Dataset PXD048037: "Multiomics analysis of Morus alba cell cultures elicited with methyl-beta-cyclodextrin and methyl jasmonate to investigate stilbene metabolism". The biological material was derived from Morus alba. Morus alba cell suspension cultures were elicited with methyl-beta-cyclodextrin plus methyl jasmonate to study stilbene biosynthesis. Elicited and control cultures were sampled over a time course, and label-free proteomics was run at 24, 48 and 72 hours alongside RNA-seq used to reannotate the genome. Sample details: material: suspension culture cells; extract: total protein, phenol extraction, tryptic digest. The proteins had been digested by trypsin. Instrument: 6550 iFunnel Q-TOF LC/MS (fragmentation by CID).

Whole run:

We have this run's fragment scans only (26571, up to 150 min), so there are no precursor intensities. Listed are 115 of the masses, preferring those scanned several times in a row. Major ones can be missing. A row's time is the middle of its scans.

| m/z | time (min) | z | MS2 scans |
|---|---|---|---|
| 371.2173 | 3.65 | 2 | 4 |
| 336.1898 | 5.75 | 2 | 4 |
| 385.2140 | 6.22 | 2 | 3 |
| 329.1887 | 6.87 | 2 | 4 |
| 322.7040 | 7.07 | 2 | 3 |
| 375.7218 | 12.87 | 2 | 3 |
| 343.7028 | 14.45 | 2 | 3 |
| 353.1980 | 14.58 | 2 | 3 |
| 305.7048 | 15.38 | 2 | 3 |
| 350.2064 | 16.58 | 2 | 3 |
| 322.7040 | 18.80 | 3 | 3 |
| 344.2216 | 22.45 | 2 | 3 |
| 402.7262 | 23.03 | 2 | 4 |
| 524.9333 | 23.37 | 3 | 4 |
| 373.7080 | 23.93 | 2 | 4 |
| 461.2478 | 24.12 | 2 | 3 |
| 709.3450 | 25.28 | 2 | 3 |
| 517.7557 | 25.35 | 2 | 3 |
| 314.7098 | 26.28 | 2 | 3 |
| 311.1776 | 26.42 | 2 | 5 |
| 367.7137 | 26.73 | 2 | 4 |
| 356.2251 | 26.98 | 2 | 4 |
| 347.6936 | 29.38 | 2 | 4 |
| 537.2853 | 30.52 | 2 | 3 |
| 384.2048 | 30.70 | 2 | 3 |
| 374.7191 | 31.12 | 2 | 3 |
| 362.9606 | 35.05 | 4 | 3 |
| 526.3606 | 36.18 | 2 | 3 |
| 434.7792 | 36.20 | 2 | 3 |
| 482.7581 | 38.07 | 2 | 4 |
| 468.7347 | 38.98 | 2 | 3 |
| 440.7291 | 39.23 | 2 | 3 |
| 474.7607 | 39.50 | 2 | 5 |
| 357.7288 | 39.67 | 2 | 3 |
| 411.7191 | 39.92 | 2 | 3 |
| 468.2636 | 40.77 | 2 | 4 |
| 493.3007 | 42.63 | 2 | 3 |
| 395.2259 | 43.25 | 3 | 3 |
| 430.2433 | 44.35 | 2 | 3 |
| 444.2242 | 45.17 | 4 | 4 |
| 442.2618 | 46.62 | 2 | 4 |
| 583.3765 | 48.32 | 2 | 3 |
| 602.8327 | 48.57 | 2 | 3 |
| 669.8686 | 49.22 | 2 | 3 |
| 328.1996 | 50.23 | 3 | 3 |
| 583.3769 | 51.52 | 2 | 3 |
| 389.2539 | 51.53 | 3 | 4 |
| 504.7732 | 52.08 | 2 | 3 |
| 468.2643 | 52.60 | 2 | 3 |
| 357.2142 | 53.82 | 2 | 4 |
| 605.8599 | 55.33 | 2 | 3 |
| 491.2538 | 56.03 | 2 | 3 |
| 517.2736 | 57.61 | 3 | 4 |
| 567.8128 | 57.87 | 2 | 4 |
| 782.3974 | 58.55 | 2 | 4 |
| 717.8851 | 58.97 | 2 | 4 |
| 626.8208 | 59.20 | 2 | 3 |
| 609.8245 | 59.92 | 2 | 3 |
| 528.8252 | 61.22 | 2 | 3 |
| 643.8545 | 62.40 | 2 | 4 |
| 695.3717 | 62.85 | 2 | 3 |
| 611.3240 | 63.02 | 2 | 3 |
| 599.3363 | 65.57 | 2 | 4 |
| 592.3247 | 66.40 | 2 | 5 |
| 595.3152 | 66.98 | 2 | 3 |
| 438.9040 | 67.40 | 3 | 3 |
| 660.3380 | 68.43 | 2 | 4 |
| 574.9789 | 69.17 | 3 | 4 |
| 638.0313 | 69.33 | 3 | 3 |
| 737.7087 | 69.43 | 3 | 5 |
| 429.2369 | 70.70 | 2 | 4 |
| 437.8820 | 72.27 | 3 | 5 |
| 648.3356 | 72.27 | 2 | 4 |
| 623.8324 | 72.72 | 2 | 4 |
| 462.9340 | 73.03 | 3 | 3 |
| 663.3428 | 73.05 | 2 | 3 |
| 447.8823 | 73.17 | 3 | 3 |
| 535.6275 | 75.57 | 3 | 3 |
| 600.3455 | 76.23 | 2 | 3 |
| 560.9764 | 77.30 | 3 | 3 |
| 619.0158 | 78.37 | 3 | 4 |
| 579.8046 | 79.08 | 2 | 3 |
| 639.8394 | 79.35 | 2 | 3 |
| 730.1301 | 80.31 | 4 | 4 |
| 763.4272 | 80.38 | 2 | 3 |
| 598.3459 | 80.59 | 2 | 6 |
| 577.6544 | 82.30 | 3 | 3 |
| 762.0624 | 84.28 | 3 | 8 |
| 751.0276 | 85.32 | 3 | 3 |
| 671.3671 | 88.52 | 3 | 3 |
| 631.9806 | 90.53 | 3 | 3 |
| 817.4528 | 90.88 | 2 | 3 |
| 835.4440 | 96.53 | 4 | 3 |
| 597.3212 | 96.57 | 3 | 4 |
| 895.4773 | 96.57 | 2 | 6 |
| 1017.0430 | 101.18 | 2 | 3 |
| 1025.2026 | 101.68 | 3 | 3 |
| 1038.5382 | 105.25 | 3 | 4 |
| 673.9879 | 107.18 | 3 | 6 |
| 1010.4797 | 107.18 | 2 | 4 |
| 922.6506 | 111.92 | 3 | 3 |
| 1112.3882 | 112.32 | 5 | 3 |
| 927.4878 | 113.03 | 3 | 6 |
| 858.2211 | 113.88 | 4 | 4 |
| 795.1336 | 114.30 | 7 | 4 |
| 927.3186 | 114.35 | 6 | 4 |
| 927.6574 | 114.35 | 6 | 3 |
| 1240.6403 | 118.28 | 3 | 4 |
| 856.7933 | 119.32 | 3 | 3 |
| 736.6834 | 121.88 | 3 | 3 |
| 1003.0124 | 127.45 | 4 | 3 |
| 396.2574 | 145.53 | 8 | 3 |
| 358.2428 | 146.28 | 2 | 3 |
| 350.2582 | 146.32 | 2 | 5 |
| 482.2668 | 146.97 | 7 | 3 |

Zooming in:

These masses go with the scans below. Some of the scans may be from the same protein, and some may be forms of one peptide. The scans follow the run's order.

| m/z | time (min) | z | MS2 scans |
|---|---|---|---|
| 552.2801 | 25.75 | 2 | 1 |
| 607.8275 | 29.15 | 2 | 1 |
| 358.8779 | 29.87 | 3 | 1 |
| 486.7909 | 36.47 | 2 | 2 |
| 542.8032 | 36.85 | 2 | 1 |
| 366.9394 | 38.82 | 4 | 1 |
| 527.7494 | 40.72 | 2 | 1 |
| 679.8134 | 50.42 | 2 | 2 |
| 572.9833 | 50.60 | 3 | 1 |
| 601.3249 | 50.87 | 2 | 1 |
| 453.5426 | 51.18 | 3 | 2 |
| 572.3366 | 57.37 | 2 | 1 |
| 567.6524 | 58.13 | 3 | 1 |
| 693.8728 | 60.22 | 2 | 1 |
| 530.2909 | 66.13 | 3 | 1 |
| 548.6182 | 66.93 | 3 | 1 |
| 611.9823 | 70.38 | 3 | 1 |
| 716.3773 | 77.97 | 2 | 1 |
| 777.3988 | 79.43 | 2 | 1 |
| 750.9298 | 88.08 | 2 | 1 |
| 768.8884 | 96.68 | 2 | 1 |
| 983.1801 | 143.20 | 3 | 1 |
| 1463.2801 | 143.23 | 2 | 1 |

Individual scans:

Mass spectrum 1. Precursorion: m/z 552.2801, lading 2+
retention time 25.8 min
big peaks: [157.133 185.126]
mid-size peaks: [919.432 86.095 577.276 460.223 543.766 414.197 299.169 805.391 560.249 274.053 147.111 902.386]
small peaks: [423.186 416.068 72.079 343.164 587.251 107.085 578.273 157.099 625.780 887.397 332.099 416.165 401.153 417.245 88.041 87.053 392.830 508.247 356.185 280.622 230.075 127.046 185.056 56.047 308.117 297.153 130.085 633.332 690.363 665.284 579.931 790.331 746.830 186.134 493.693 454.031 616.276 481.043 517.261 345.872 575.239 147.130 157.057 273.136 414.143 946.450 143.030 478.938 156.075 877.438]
Assignment: AINDIC[+57.0215]AQAK - 99%
Source protein: ATP synthase subunit O (L484_012522, W9QMG5, Morus notabilis)
Annotated peaks: L/I immonium (86.095), y1-NH3 (130.085), y1 (147.111), a2 (157.133), b2 (185.126), internal ND (230.075), b3 (299.169), b4 (414.197), y4 (417.245), y8^2 (460.223), y9-NH3^2 (508.247), p-NH3^2 (543.766), y5-NH3 (560.249), y5 (577.276), y6 (690.363), y7 (805.391), y8-NH3 (902.386), y8 (919.432)

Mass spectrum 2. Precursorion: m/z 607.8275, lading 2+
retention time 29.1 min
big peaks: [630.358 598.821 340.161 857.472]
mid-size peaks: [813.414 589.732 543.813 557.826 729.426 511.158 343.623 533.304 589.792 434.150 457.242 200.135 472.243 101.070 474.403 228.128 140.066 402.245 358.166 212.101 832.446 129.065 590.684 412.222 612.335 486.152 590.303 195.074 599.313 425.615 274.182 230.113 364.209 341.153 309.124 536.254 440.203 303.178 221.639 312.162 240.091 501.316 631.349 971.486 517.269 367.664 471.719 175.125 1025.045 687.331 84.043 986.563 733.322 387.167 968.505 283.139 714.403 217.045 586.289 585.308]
Assignment: GATQQVEVQVR - 99%
Source protein: aspartate--tRNA ligase (L484_014913, W9R9R3, Morus notabilis)
Annotated peaks: E-H2O immonium (84.043), a2 (101.070), b2 (129.065), b3-H2O (212.101), b3 (230.113), b4-H2O (340.161), b4 (358.166), y3 (402.245), internal TQQV (457.242), y4 (501.316), b6 (585.308), p-H2O^2 (598.821), p-NH3^2 (599.313), y5-H2O (612.335), y5 (630.358), y6 (729.426), b8 (813.414), y7 (857.472), y8-NH3 (968.505)

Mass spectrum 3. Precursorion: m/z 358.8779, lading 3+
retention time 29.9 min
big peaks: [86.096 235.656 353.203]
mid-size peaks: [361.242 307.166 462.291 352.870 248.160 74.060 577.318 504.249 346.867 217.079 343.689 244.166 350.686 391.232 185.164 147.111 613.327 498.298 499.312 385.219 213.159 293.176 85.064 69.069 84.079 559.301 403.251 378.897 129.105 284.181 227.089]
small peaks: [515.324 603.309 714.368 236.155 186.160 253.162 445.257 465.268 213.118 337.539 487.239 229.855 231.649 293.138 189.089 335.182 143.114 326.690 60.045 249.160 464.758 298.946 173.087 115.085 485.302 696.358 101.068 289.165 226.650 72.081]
Assignment: LRDIDTITK - 99%
Source protein: ATP synthase subunit O (L484_012522, W9QMG5, Morus notabilis)
Annotated peaks: y1^2 (74.060), L/I immonium (86.096), y1 (147.111), internal DT (217.079), y4^2 (231.649), y2 (248.160), b2-NH3 (253.162), y5^2 (289.165), b5^2 (307.166), p-H2O^3 (352.870), p-NH3^3 (353.203), y3 (361.242), b3 (385.219), y4-NH3 (445.257), y4 (462.291), b8^2 (464.758), b4 (498.298), y5-H2O (559.301), y5 (577.318), b5 (613.327), b6-H2O (696.358), b6 (714.368)

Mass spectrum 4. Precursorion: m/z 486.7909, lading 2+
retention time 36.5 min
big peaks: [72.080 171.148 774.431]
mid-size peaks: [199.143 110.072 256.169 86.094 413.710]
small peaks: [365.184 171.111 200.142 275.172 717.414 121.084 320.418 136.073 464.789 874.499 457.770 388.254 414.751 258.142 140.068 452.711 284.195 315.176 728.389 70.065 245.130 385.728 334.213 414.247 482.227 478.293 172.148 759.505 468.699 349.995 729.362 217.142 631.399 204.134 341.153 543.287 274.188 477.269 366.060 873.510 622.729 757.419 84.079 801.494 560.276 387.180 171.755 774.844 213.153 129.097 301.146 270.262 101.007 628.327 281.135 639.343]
Assignment: VVGSELIQK - 95%
Source protein: 26S proteasome regulatory subunit 4-B-like protein (L484_015161, W9SS15, Morus notabilis)
Annotated peaks: V immonium (72.080), L/I immonium (86.094), a2 (171.148), b2 (199.143), b3 (256.169), y2-NH3 (258.142), y2 (275.172), y3 (388.254), y6 (717.414), y7-NH3 (757.419), y7 (774.431), y8 (873.510)

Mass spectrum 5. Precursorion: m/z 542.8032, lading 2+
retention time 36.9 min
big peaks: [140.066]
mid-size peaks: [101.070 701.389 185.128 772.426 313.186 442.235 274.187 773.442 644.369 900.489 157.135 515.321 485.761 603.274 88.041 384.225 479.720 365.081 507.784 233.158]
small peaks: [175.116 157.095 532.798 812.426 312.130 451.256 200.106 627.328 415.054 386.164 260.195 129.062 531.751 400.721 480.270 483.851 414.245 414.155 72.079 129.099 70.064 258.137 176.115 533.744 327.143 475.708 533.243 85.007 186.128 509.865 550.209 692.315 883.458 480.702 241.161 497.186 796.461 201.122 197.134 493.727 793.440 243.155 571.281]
Assignment: ALQAGEQLVR - 90%
Source protein: aspartate--tRNA ligase (L484_014913, W9R9R3, Morus notabilis)
Annotated peaks: V immonium (72.079), Q immonium (101.070), a2 (157.135), y1 (175.116), b2 (185.128), y2 (274.187), b3 (313.186), b4 (384.225), internal QAGE (386.164), y8-NH3^2 (442.235), y4 (515.321), y5 (644.369), y6 (701.389), y7 (772.426), y8-NH3 (883.458), y8 (900.489)

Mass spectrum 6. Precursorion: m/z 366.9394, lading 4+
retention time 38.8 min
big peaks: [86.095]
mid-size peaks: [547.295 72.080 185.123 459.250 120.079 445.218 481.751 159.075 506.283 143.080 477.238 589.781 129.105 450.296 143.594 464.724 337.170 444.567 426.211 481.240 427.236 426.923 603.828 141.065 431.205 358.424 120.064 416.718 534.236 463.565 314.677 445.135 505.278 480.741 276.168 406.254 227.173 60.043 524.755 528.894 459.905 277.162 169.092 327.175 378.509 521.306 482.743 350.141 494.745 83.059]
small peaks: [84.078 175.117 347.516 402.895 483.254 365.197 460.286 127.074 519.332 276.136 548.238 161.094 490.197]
Assignment: unassigned

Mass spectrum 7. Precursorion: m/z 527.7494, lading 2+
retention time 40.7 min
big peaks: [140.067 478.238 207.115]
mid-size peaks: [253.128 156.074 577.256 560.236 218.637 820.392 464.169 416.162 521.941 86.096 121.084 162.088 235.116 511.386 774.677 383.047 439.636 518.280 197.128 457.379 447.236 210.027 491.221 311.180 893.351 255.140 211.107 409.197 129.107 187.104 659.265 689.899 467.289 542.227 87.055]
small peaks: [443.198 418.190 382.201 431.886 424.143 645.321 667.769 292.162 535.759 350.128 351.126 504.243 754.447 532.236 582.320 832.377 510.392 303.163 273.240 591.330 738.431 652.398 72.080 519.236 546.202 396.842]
Assignment: SFDNLPQPH - 99%
Source protein: Putative 12-oxophytodienoate reductase 11 (L484_011643, W9RQG7, Morus notabilis)
Annotated peaks: L/I immonium (86.096), N immonium (87.055), y1 (156.074), a2 (207.115), y2-H2O (235.116), y2 (253.128), b3 (350.128), b4 (464.169), y4 (478.238), p-NH3^2 (519.236), b5-NH3 (560.236), b5 (577.256), y5 (591.330), y7 (820.392)

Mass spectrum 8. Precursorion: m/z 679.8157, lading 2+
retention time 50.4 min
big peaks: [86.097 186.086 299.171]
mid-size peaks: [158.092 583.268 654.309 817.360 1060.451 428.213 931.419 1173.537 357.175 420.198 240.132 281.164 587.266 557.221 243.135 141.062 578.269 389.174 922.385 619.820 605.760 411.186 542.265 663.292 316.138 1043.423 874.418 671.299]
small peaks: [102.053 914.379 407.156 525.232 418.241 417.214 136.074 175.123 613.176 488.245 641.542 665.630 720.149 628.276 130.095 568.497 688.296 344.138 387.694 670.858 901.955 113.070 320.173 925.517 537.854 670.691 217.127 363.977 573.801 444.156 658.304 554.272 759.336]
Assignment: NALENYAYNMR - 99%
Source protein: Heat shock 70 kDa protein 4 (L484_026327, W9R5Z5, Morus notabilis)
Annotated peaks: L/I immonium (86.097), E immonium (102.053), Y immonium (136.074), a2 (158.092), b2 (186.086), internal LE (243.135), b3-H2O (281.164), b3 (299.171), internal LEN (357.175), internal ENY (407.156), b4-NH3 (411.186), y3 (420.198), b4 (428.213), b5-NH3 (525.232), b5 (542.265), y9-H2O^2 (578.269), y4 (583.268), y9^2 (587.266), y5 (654.309), p-NH3^2 (671.299), b6-NH3 (688.296), b7-NH3 (759.336), y6 (817.360), y7-NH3 (914.379), b8-NH3 (922.385), y7 (931.419), y8-NH3 (1043.423), y8 (1060.451), y9 (1173.537)

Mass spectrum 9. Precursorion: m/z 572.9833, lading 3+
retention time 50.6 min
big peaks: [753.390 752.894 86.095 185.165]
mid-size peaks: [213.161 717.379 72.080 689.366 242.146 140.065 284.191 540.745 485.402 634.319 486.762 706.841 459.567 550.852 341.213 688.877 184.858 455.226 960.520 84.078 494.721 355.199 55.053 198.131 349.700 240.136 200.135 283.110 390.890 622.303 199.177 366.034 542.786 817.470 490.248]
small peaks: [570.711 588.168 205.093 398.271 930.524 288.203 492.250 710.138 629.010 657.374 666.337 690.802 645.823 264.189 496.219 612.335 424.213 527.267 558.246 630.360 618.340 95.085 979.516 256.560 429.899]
Assignment: VIAGPGDKPM[+15.9949]IVVNYK - 90%
Source protein: Heat shock 70 kDa protein 4 (L484_026327, W9R5Z5, Morus notabilis)
Annotated peaks: V immonium (72.080), L/I immonium (86.095), a2 (185.165), b2 (213.161), b4 (341.213), y3 (424.213), y12^2 (688.877), y13^2 (717.379), y14^2 (752.894), y14^2+i (753.390), b9-H2O (817.470), y8 (979.516)

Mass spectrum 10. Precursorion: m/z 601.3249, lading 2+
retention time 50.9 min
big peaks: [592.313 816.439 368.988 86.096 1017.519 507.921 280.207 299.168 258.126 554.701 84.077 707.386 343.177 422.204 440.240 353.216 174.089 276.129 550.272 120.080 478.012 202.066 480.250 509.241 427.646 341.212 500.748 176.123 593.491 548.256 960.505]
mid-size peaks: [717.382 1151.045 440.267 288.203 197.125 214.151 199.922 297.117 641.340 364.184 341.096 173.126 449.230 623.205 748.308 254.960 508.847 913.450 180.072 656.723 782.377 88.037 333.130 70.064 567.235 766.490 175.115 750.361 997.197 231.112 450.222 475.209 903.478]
Assignment: LANSVDLNSLR - 90%
Source protein: quinol--cytochrome-c reductase (L484_007559, W9QM11, Morus notabilis)
Annotated peaks: L/I immonium (86.096), D immonium (88.037), y1 (175.115), y2 (288.203), b3 (299.168), y9-NH3^2 (500.748), p-H2O^2 (592.313), y6 (717.382), y7 (816.439), y8 (903.478), y9 (1017.519)

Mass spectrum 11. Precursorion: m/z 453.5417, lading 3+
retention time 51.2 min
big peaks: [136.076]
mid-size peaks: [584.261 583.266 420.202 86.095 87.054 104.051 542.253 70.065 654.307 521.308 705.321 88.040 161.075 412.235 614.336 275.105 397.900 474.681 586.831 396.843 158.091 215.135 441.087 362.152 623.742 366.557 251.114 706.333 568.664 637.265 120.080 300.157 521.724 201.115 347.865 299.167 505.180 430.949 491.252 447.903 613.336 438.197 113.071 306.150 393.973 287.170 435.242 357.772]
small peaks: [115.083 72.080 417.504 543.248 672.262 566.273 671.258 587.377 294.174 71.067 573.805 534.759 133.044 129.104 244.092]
Same neutral mass as scan 8, in a different charge state. The peaks in common include scan 8's b3, b5, y3, y4 and y5.
Assignment: NALENYAYNMR - 95%
Source protein: Heat shock 70 kDa protein 4 (L484_026327, W9R5Z5, Morus notabilis)
Annotated peaks: L/I immonium (86.095), M immonium (104.051), Y immonium (136.076), a2 (158.091), b3 (299.167), y3 (420.202), y8-H2O^2 (521.724), b5 (542.253), y4 (583.266), y5-NH3 (637.265), y5 (654.307), b6 (705.321)

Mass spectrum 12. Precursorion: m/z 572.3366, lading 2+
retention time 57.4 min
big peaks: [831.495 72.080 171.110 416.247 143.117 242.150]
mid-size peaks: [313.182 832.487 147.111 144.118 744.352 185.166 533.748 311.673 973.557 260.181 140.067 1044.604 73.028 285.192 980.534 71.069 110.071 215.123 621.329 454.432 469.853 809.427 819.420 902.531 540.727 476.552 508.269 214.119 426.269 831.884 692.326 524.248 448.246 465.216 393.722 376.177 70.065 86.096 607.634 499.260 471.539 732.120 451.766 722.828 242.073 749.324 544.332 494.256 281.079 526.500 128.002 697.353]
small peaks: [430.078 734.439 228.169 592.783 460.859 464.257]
Assignment: VAAAPLLTPYK - 90%
Source protein: Putative 12-oxophytodienoate reductase 11 (L484_011643, W9RQG7, Morus notabilis)
Annotated peaks: P immonium (70.065), V immonium (72.080), L/I immonium (86.096), a2 (143.117), y1 (147.111), b2 (171.110), internal AAA (214.119), b3 (242.150), b4 (313.182), y7^2 (416.247), y8^2 (451.766), y4 (508.269), y6 (734.439), y7 (831.495), y8 (902.531), y9 (973.557), y10 (1044.604)

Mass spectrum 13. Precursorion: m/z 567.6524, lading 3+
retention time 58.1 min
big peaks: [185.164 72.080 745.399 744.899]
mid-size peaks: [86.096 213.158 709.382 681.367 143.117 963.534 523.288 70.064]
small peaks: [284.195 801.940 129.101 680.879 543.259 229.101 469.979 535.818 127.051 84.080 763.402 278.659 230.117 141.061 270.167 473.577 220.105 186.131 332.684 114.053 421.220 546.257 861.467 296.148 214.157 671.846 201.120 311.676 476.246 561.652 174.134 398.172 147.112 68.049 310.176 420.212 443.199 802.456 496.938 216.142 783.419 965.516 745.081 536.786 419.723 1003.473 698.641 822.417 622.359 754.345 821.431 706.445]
Against scan 9, this peptide measures about 15.99 Da lighter. Shared peaks include that scan's b2. Shifted by that mass, divided by the ion's charge: scan 9's y8 to 963.534, y12^2 to 680.879, y13^2 to 709.382, y14^2 to 744.899.
Assignment: VIAGPGDKPMIVVNYK - 99%
Source protein: Heat shock 70 kDa protein 4 (L484_026327, W9R5Z5, Morus notabilis)
Annotated peaks: P immonium (70.064), V immonium (72.080), K-NH3 immonium (84.080), L/I immonium (86.096), y1-H2O (129.101), y1 (147.112), a2 (185.164), b2 (213.158), internal PM (229.101), b3 (284.195), y2 (310.176), y5^2 (311.676), y14^3 (496.938), y4 (523.288), p-H2O^3 (561.652), y5 (622.359), y12^2 (680.879), y13^2 (709.382), y14^2 (744.899), y14^2+i (745.399), y8 (963.534)

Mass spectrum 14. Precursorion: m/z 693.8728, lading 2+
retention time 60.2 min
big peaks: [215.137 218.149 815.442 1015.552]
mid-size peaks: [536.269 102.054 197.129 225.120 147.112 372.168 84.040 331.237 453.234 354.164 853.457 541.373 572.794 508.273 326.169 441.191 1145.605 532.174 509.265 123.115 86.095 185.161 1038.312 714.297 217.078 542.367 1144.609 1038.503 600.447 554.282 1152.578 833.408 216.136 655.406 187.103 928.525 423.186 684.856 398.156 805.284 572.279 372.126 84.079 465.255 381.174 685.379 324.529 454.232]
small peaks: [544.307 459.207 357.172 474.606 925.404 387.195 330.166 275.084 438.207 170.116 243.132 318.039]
Assignment: ELESIC[+57.0215]NPIIAK - 99%
Source protein: Heat shock 70 kDa protein 4 (L484_026327, W9R5Z5, Morus notabilis)
Annotated peaks: L/I immonium (86.095), a1 (102.054), y1 (147.112), a2 (215.137), y2 (218.149), b2-H2O (225.120), b2 (243.132), internal LES (330.166), y3 (331.237), b3-H2O (354.164), b4-H2O (441.191), b4 (459.207), y5 (541.373), b5-H2O (554.282), y10^2 (572.794), y6 (655.406), p-H2O^2 (684.856), y7 (815.442), b8-H2O (925.404), y8 (928.525), y9 (1015.552), b9-H2O (1038.503), y10 (1144.609), y10+i (1145.605)

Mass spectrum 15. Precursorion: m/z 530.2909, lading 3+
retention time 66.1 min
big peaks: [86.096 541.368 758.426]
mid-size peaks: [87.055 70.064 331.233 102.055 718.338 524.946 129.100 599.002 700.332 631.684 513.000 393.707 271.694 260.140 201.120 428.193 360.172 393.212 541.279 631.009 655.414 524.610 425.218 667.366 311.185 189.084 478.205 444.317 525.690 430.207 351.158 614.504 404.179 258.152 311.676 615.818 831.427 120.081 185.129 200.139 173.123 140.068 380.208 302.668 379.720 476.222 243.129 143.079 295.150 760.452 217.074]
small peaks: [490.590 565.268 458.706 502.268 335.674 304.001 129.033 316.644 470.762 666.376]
Against scan 14, this peptide measures about 202.12 Da heavier. The peaks in common include that scan's y3, y5 and y6.
Assignment: MKELESICNPIIAK - 99%
Source protein: Heat shock 70 kDa protein 4 (L484_026327, W9R5Z5, Morus notabilis)
Annotated peaks: P immonium (70.064), L/I immonium (86.096), N immonium (87.055), E immonium (102.055), y1-H2O (129.100), internal IA (185.129), y2-H2O (200.139), y2-NH3 (201.120), b4-NH3^2 (243.129), b2 (260.140), y3 (331.233), b6-NH3^2 (351.158), y7^2 (379.720), internal ICNP (428.193), y4 (444.317), y9-H2O^2 (470.762), b4 (502.268), p-NH3^3 (524.610), p-NH3^3+i (524.946), y5 (541.368), y6 (655.414), b6-H2O (700.332), b6 (718.338), y7 (758.426), b7 (831.427)

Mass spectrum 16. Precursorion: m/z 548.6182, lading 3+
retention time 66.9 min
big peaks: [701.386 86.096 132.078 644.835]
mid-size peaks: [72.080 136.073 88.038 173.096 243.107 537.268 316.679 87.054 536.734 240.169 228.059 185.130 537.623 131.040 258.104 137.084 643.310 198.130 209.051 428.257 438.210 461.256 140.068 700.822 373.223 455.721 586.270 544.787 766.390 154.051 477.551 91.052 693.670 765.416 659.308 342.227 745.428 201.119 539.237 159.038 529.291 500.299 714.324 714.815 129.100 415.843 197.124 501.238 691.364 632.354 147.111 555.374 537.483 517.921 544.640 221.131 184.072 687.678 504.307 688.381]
Assignment: NQLAEVDELEDKLK - 98%
Source protein: a variant or close relative of Heat shock 70 kDa protein 4 (L484_026327, W9R5Z5, Morus notabilis)
Annotated peaks: V immonium (72.080), L/I immonium (86.096), a1 (87.054), D immonium (88.038), y1-H2O (129.100), y1 (147.111), b2 (243.107), y5^2 (316.679), y6^2 (373.223), b5-NH3 (539.237), y9^2 (544.787), y5 (632.354), y11^2 (644.835), y12^2 (701.386), y6 (745.428), y13^2 (765.416)

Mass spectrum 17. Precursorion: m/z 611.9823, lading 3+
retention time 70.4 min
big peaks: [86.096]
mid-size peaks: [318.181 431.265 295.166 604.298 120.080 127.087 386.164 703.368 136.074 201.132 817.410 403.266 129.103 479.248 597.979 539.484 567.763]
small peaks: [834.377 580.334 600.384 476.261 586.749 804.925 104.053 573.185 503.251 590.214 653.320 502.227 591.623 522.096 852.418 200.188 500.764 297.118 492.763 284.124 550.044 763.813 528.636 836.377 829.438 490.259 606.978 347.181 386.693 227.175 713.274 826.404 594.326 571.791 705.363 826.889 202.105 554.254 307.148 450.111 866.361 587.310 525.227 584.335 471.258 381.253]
Assignment: LSKEEIEK[+43.0058]MVQEAEK - 40%; anything else - 60%
Source protein: Heat shock 70 kDa protein 4 (L484_026327, W9R5Z5, Morus notabilis), if the peptide is right
Annotated peaks: L/I immonium (86.096), M immonium (104.053), y1-H2O (129.103), b8^2 (500.764), y8^2 (503.251), b5 (587.310), y5 (604.298), y6 (703.368), y13^2 (817.410), b7 (829.438), y14-NH3^2 (852.418)

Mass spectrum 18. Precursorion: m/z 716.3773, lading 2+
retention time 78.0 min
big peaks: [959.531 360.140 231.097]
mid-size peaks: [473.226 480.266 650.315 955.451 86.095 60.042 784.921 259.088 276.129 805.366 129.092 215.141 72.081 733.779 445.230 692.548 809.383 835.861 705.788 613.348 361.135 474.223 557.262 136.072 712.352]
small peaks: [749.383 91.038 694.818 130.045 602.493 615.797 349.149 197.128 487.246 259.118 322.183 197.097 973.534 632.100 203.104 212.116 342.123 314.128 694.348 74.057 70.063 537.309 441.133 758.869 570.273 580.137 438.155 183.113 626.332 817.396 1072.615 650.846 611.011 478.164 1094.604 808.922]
Assignment: TEEIPLVVNDFR - 99%
Source protein: Putative 12-oxophytodienoate reductase 11 (L484_011643, W9RQG7, Morus notabilis)
Annotated peaks: P immonium (70.063), V immonium (72.081), L/I immonium (86.095), a2 (203.104), b2 (231.097), y2 (322.183), b3-H2O (342.123), b3 (360.140), a4 (445.230), b4 (473.226), y8^2 (480.266), b5 (570.273), y5 (650.315), y6 (749.383), y8 (959.531), y9 (1072.615)

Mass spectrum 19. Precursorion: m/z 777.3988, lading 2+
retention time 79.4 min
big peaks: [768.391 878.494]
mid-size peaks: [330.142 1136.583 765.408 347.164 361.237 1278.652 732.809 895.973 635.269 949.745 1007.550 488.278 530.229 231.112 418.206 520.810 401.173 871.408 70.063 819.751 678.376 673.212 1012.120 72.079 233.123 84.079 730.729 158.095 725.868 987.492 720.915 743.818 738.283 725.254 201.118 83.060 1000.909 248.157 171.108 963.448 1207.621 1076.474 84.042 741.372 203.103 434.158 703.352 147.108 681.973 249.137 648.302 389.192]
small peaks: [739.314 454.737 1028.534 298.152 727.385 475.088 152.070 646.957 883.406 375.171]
Assignment: QFAAEEISSMVLTK - 99%
Source protein: a variant or close relative of Heat shock 70 kDa protein 4 (L484_026327, W9R5Z5, Morus notabilis)
Annotated peaks: V immonium (72.079), K-NH3 immonium (84.079), y2 (248.157), b3-NH3 (330.142), b3 (347.164), y3 (361.237), b4-NH3 (401.173), b4 (418.206), b5-NH3 (530.229), y6 (678.376), y7 (765.408), p-H2O^2 (768.391), y8 (878.494), b9 (963.448), y9 (1007.550), b10-H2O (1076.474), y10 (1136.583), y11 (1207.621), y12 (1278.652)

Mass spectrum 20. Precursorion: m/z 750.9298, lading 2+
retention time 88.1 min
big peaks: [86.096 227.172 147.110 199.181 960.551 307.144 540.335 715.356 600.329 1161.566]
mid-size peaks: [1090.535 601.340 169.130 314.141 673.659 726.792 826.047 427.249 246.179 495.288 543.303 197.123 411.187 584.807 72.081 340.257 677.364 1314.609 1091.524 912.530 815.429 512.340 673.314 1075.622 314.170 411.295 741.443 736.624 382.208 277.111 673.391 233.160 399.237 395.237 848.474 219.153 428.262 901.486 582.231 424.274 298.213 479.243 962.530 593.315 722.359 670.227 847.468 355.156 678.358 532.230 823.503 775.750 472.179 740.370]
Assignment: LLLAEFVDPQEVK - 90%
Source protein: Apoptotic chromatin condensation inducer in the nucleus (L484_020120, W9RB93, Morus notabilis)
Annotated peaks: V immonium (72.081), L/I immonium (86.096), y1 (147.110), a2 (199.181), b2 (227.172), y2 (246.179), internal LAE (314.170), b3 (340.257), internal PQE (355.156), b4 (411.295), internal LLAE (427.249), a5 (512.340), b5 (540.335), y5 (600.329), y6 (715.356), b8 (901.486), y9 (1090.535), y10 (1161.566)

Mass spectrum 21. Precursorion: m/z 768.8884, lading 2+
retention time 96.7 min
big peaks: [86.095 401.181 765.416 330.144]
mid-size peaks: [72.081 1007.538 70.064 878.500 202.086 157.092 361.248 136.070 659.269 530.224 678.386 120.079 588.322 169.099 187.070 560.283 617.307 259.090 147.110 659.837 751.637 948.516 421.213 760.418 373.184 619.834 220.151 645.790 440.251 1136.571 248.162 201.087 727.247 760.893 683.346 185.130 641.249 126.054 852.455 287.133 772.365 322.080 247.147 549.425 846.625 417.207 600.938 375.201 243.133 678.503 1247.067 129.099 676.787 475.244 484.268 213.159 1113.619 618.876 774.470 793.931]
Against scan 19, the neutral mass is about 17.02 Da lighter. The peaks in common include scan 19's y2, y6, y7, y8, y9 and y10. Moved by the same mass: scan 19's b3 to 330.144, b4 to 401.181.
Assignment: [-17.0265]-QFAAEEISSMVLTK - 99%
Source protein: a variant or close relative of Heat shock 70 kDa protein 4 (L484_026327, W9R5Z5, Morus notabilis)
Annotated peaks: V immonium (72.081), L/I immonium (86.095), F immonium (120.079), y1 (147.110), internal AE (201.087), internal VL (213.159), internal EI (243.133), y2 (248.162), internal EE (259.090), b3 (330.144), y3 (361.248), a4 (373.184), b4 (401.181), b5 (530.224), y10-NH3^2 (560.283), b6-H2O (641.249), b6 (659.269), y6 (678.386), y7 (765.416), b7 (772.365), y8 (878.500), y9 (1007.538), y10 (1136.571)

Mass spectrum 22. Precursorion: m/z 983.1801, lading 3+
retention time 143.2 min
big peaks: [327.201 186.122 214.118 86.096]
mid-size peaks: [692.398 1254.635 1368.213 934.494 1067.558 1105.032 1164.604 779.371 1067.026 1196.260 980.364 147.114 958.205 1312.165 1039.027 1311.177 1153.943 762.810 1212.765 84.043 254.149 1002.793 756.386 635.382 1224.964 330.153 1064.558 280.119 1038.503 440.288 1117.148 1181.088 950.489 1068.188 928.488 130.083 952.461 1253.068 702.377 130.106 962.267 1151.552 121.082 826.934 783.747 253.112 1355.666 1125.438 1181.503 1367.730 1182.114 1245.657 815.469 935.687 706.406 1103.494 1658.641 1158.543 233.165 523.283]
Assignment: NVLIFDLGGGTFDVSLLTIEEGIFEVK with a sodium ion in place of a proton (+21.982 Da) (unlocalised) - 40%; anything else - 60%
Source protein: Heat shock 70 kDa protein 4 (L484_026327, W9R5Z5, Morus notabilis), if the peptide is right
Annotated peaks: E-H2O immonium (84.043), L/I immonium (86.096), y1 (147.114), a2 (186.122), b2 (214.118), b3 (327.201), b4 (440.288), y9-H2O^2 (523.283), y5 (635.382), y6 (692.398), b6 (702.377), b7 (815.469), y8 (950.489), y20^2 (1067.026), y10 (1164.604), y22^2 (1181.088), y23^2 (1254.635), y24^2 (1311.177), y25^2 (1367.730)

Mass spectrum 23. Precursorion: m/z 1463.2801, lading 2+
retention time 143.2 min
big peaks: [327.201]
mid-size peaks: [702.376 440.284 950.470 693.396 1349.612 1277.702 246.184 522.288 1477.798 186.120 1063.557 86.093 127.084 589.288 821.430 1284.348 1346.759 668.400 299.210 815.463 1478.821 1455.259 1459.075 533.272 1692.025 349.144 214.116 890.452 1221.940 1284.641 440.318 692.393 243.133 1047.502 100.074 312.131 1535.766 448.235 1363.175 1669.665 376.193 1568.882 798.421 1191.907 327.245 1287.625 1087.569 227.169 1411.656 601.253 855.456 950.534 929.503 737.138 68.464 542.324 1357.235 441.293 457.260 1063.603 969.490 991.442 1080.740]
Assignment: NVLIFDLGGGTFDVSLLTIEEGIFEVK - 99%
Source protein: Heat shock 70 kDa protein 4 (L484_026327, W9R5Z5, Morus notabilis)
Annotated peaks: L/I immonium (86.093), a2 (186.120), b2 (214.116), internal IE (243.133), y2 (246.184), a3 (299.210), b3 (327.201), b4 (440.284), internal LTIE (457.260), y4 (522.288), y6 (692.393), b6 (702.376), b7-NH3 (798.421), b7 (815.463), y7 (821.430), b8-NH3 (855.456), b9 (929.503), y8 (950.470), b10-NH3 (969.490), y9 (1063.557), b11 (1087.569), y11 (1277.702), y13 (1477.798), b15 (1535.766)

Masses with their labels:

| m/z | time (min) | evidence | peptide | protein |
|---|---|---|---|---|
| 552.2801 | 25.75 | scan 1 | AINDIC[+57.0215]AQAK | ATP synthase subunit O (W9QMG5) |
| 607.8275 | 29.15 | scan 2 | GATQQVEVQVR | aspartate--tRNA ligase (W9R9R3) |
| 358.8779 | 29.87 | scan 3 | LRDIDTITK | ATP synthase subunit O (W9QMG5) |
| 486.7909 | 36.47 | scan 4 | VVGSELIQK | 26S proteasome regulatory subunit 4-B-like protein (W9SS15) |
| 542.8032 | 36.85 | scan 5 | ALQAGEQLVR | aspartate--tRNA ligase (W9R9R3) |
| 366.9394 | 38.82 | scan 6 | unknown | - |
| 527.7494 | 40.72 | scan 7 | SFDNLPQPH | Putative 12-oxophytodienoate reductase 11 (W9RQG7) |
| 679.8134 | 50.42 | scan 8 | NALENYAYNMR | Heat shock 70 kDa protein 4 (W9R5Z5) |
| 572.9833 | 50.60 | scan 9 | VIAGPGDKPM[+15.9949]IVVNYK | Heat shock 70 kDa protein 4 (W9R5Z5) |
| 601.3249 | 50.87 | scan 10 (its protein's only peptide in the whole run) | LANSVDLNSLR | quinol--cytochrome-c reductase (W9QM11) (rests on one peptide) |
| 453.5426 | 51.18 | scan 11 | NALENYAYNMR | Heat shock 70 kDa protein 4 (W9R5Z5) |
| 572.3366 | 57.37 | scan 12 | VAAAPLLTPYK | Putative 12-oxophytodienoate reductase 11 (W9RQG7) |
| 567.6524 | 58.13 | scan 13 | VIAGPGDKPMIVVNYK | Heat shock 70 kDa protein 4 (W9R5Z5) |
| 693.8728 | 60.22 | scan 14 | ELESIC[+57.0215]NPIIAK | Heat shock 70 kDa protein 4 (W9R5Z5) |
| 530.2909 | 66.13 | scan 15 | MKELESICNPIIAK | Heat shock 70 kDa protein 4 (W9R5Z5) |
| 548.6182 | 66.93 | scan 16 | NQLAEVDELEDKLK | a variant or close relative of Heat shock 70 kDa protein 4 (W9R5Z5) |
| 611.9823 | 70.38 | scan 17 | LSKEEIEK[+43.0058]MVQEAEK (only a guess) | Heat shock 70 kDa protein 4 (W9R5Z5), if the peptide is right |
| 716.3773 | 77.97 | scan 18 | TEEIPLVVNDFR | Putative 12-oxophytodienoate reductase 11 (W9RQG7) |
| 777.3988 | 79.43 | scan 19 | QFAAEEISSMVLTK | a variant or close relative of Heat shock 70 kDa protein 4 (W9R5Z5) |
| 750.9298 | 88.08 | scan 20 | LLLAEFVDPQEVK | Apoptotic chromatin condensation inducer in the nucleus (W9RB93) |
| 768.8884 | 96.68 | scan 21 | [-17.0265]-QFAAEEISSMVLTK | a variant or close relative of Heat shock 70 kDa protein 4 (W9R5Z5) |
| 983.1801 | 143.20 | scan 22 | NVLIFDLGGGTFDVSLLTIEEGIFEVK with a sodium ion in place of a proton (+21.982 Da) (unlocalised) (only a guess) | Heat shock 70 kDa protein 4 (W9R5Z5), if the peptide is right |
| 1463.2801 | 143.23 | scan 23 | NVLIFDLGGGTFDVSLLTIEEGIFEVK | Heat shock 70 kDa protein 4 (W9R5Z5) |

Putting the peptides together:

- Scans 1 and 3: 2 peptides of ATP synthase subunit O (L484_012522, W9QMG5, Morus notabilis). These scans cover residues 158-167 and 185-193 of its 285 residues.
- Scans 2 and 5: 2 peptides of aspartate--tRNA ligase (L484_014913, W9R9R3, Morus notabilis). These scans cover residues 165-175 and 204-213 of its 541 residues.
- Scans 7, 12 and 18: 3 peptides of Putative 12-oxophytodienoate reductase 11 (L484_011643, W9RQG7, Morus notabilis). These scans cover residues 25-35, 55-63 and 173-184 of its 390 residues.
- Scans 8, 9, 11, 13, 14, 15, 16, 19, 21 and 23: 7 peptides of Heat shock 70 kDa protein 4 (L484_026327, W9R5Z5, Morus notabilis) or of its close relatives. Scans 17 and 22 may belong here too.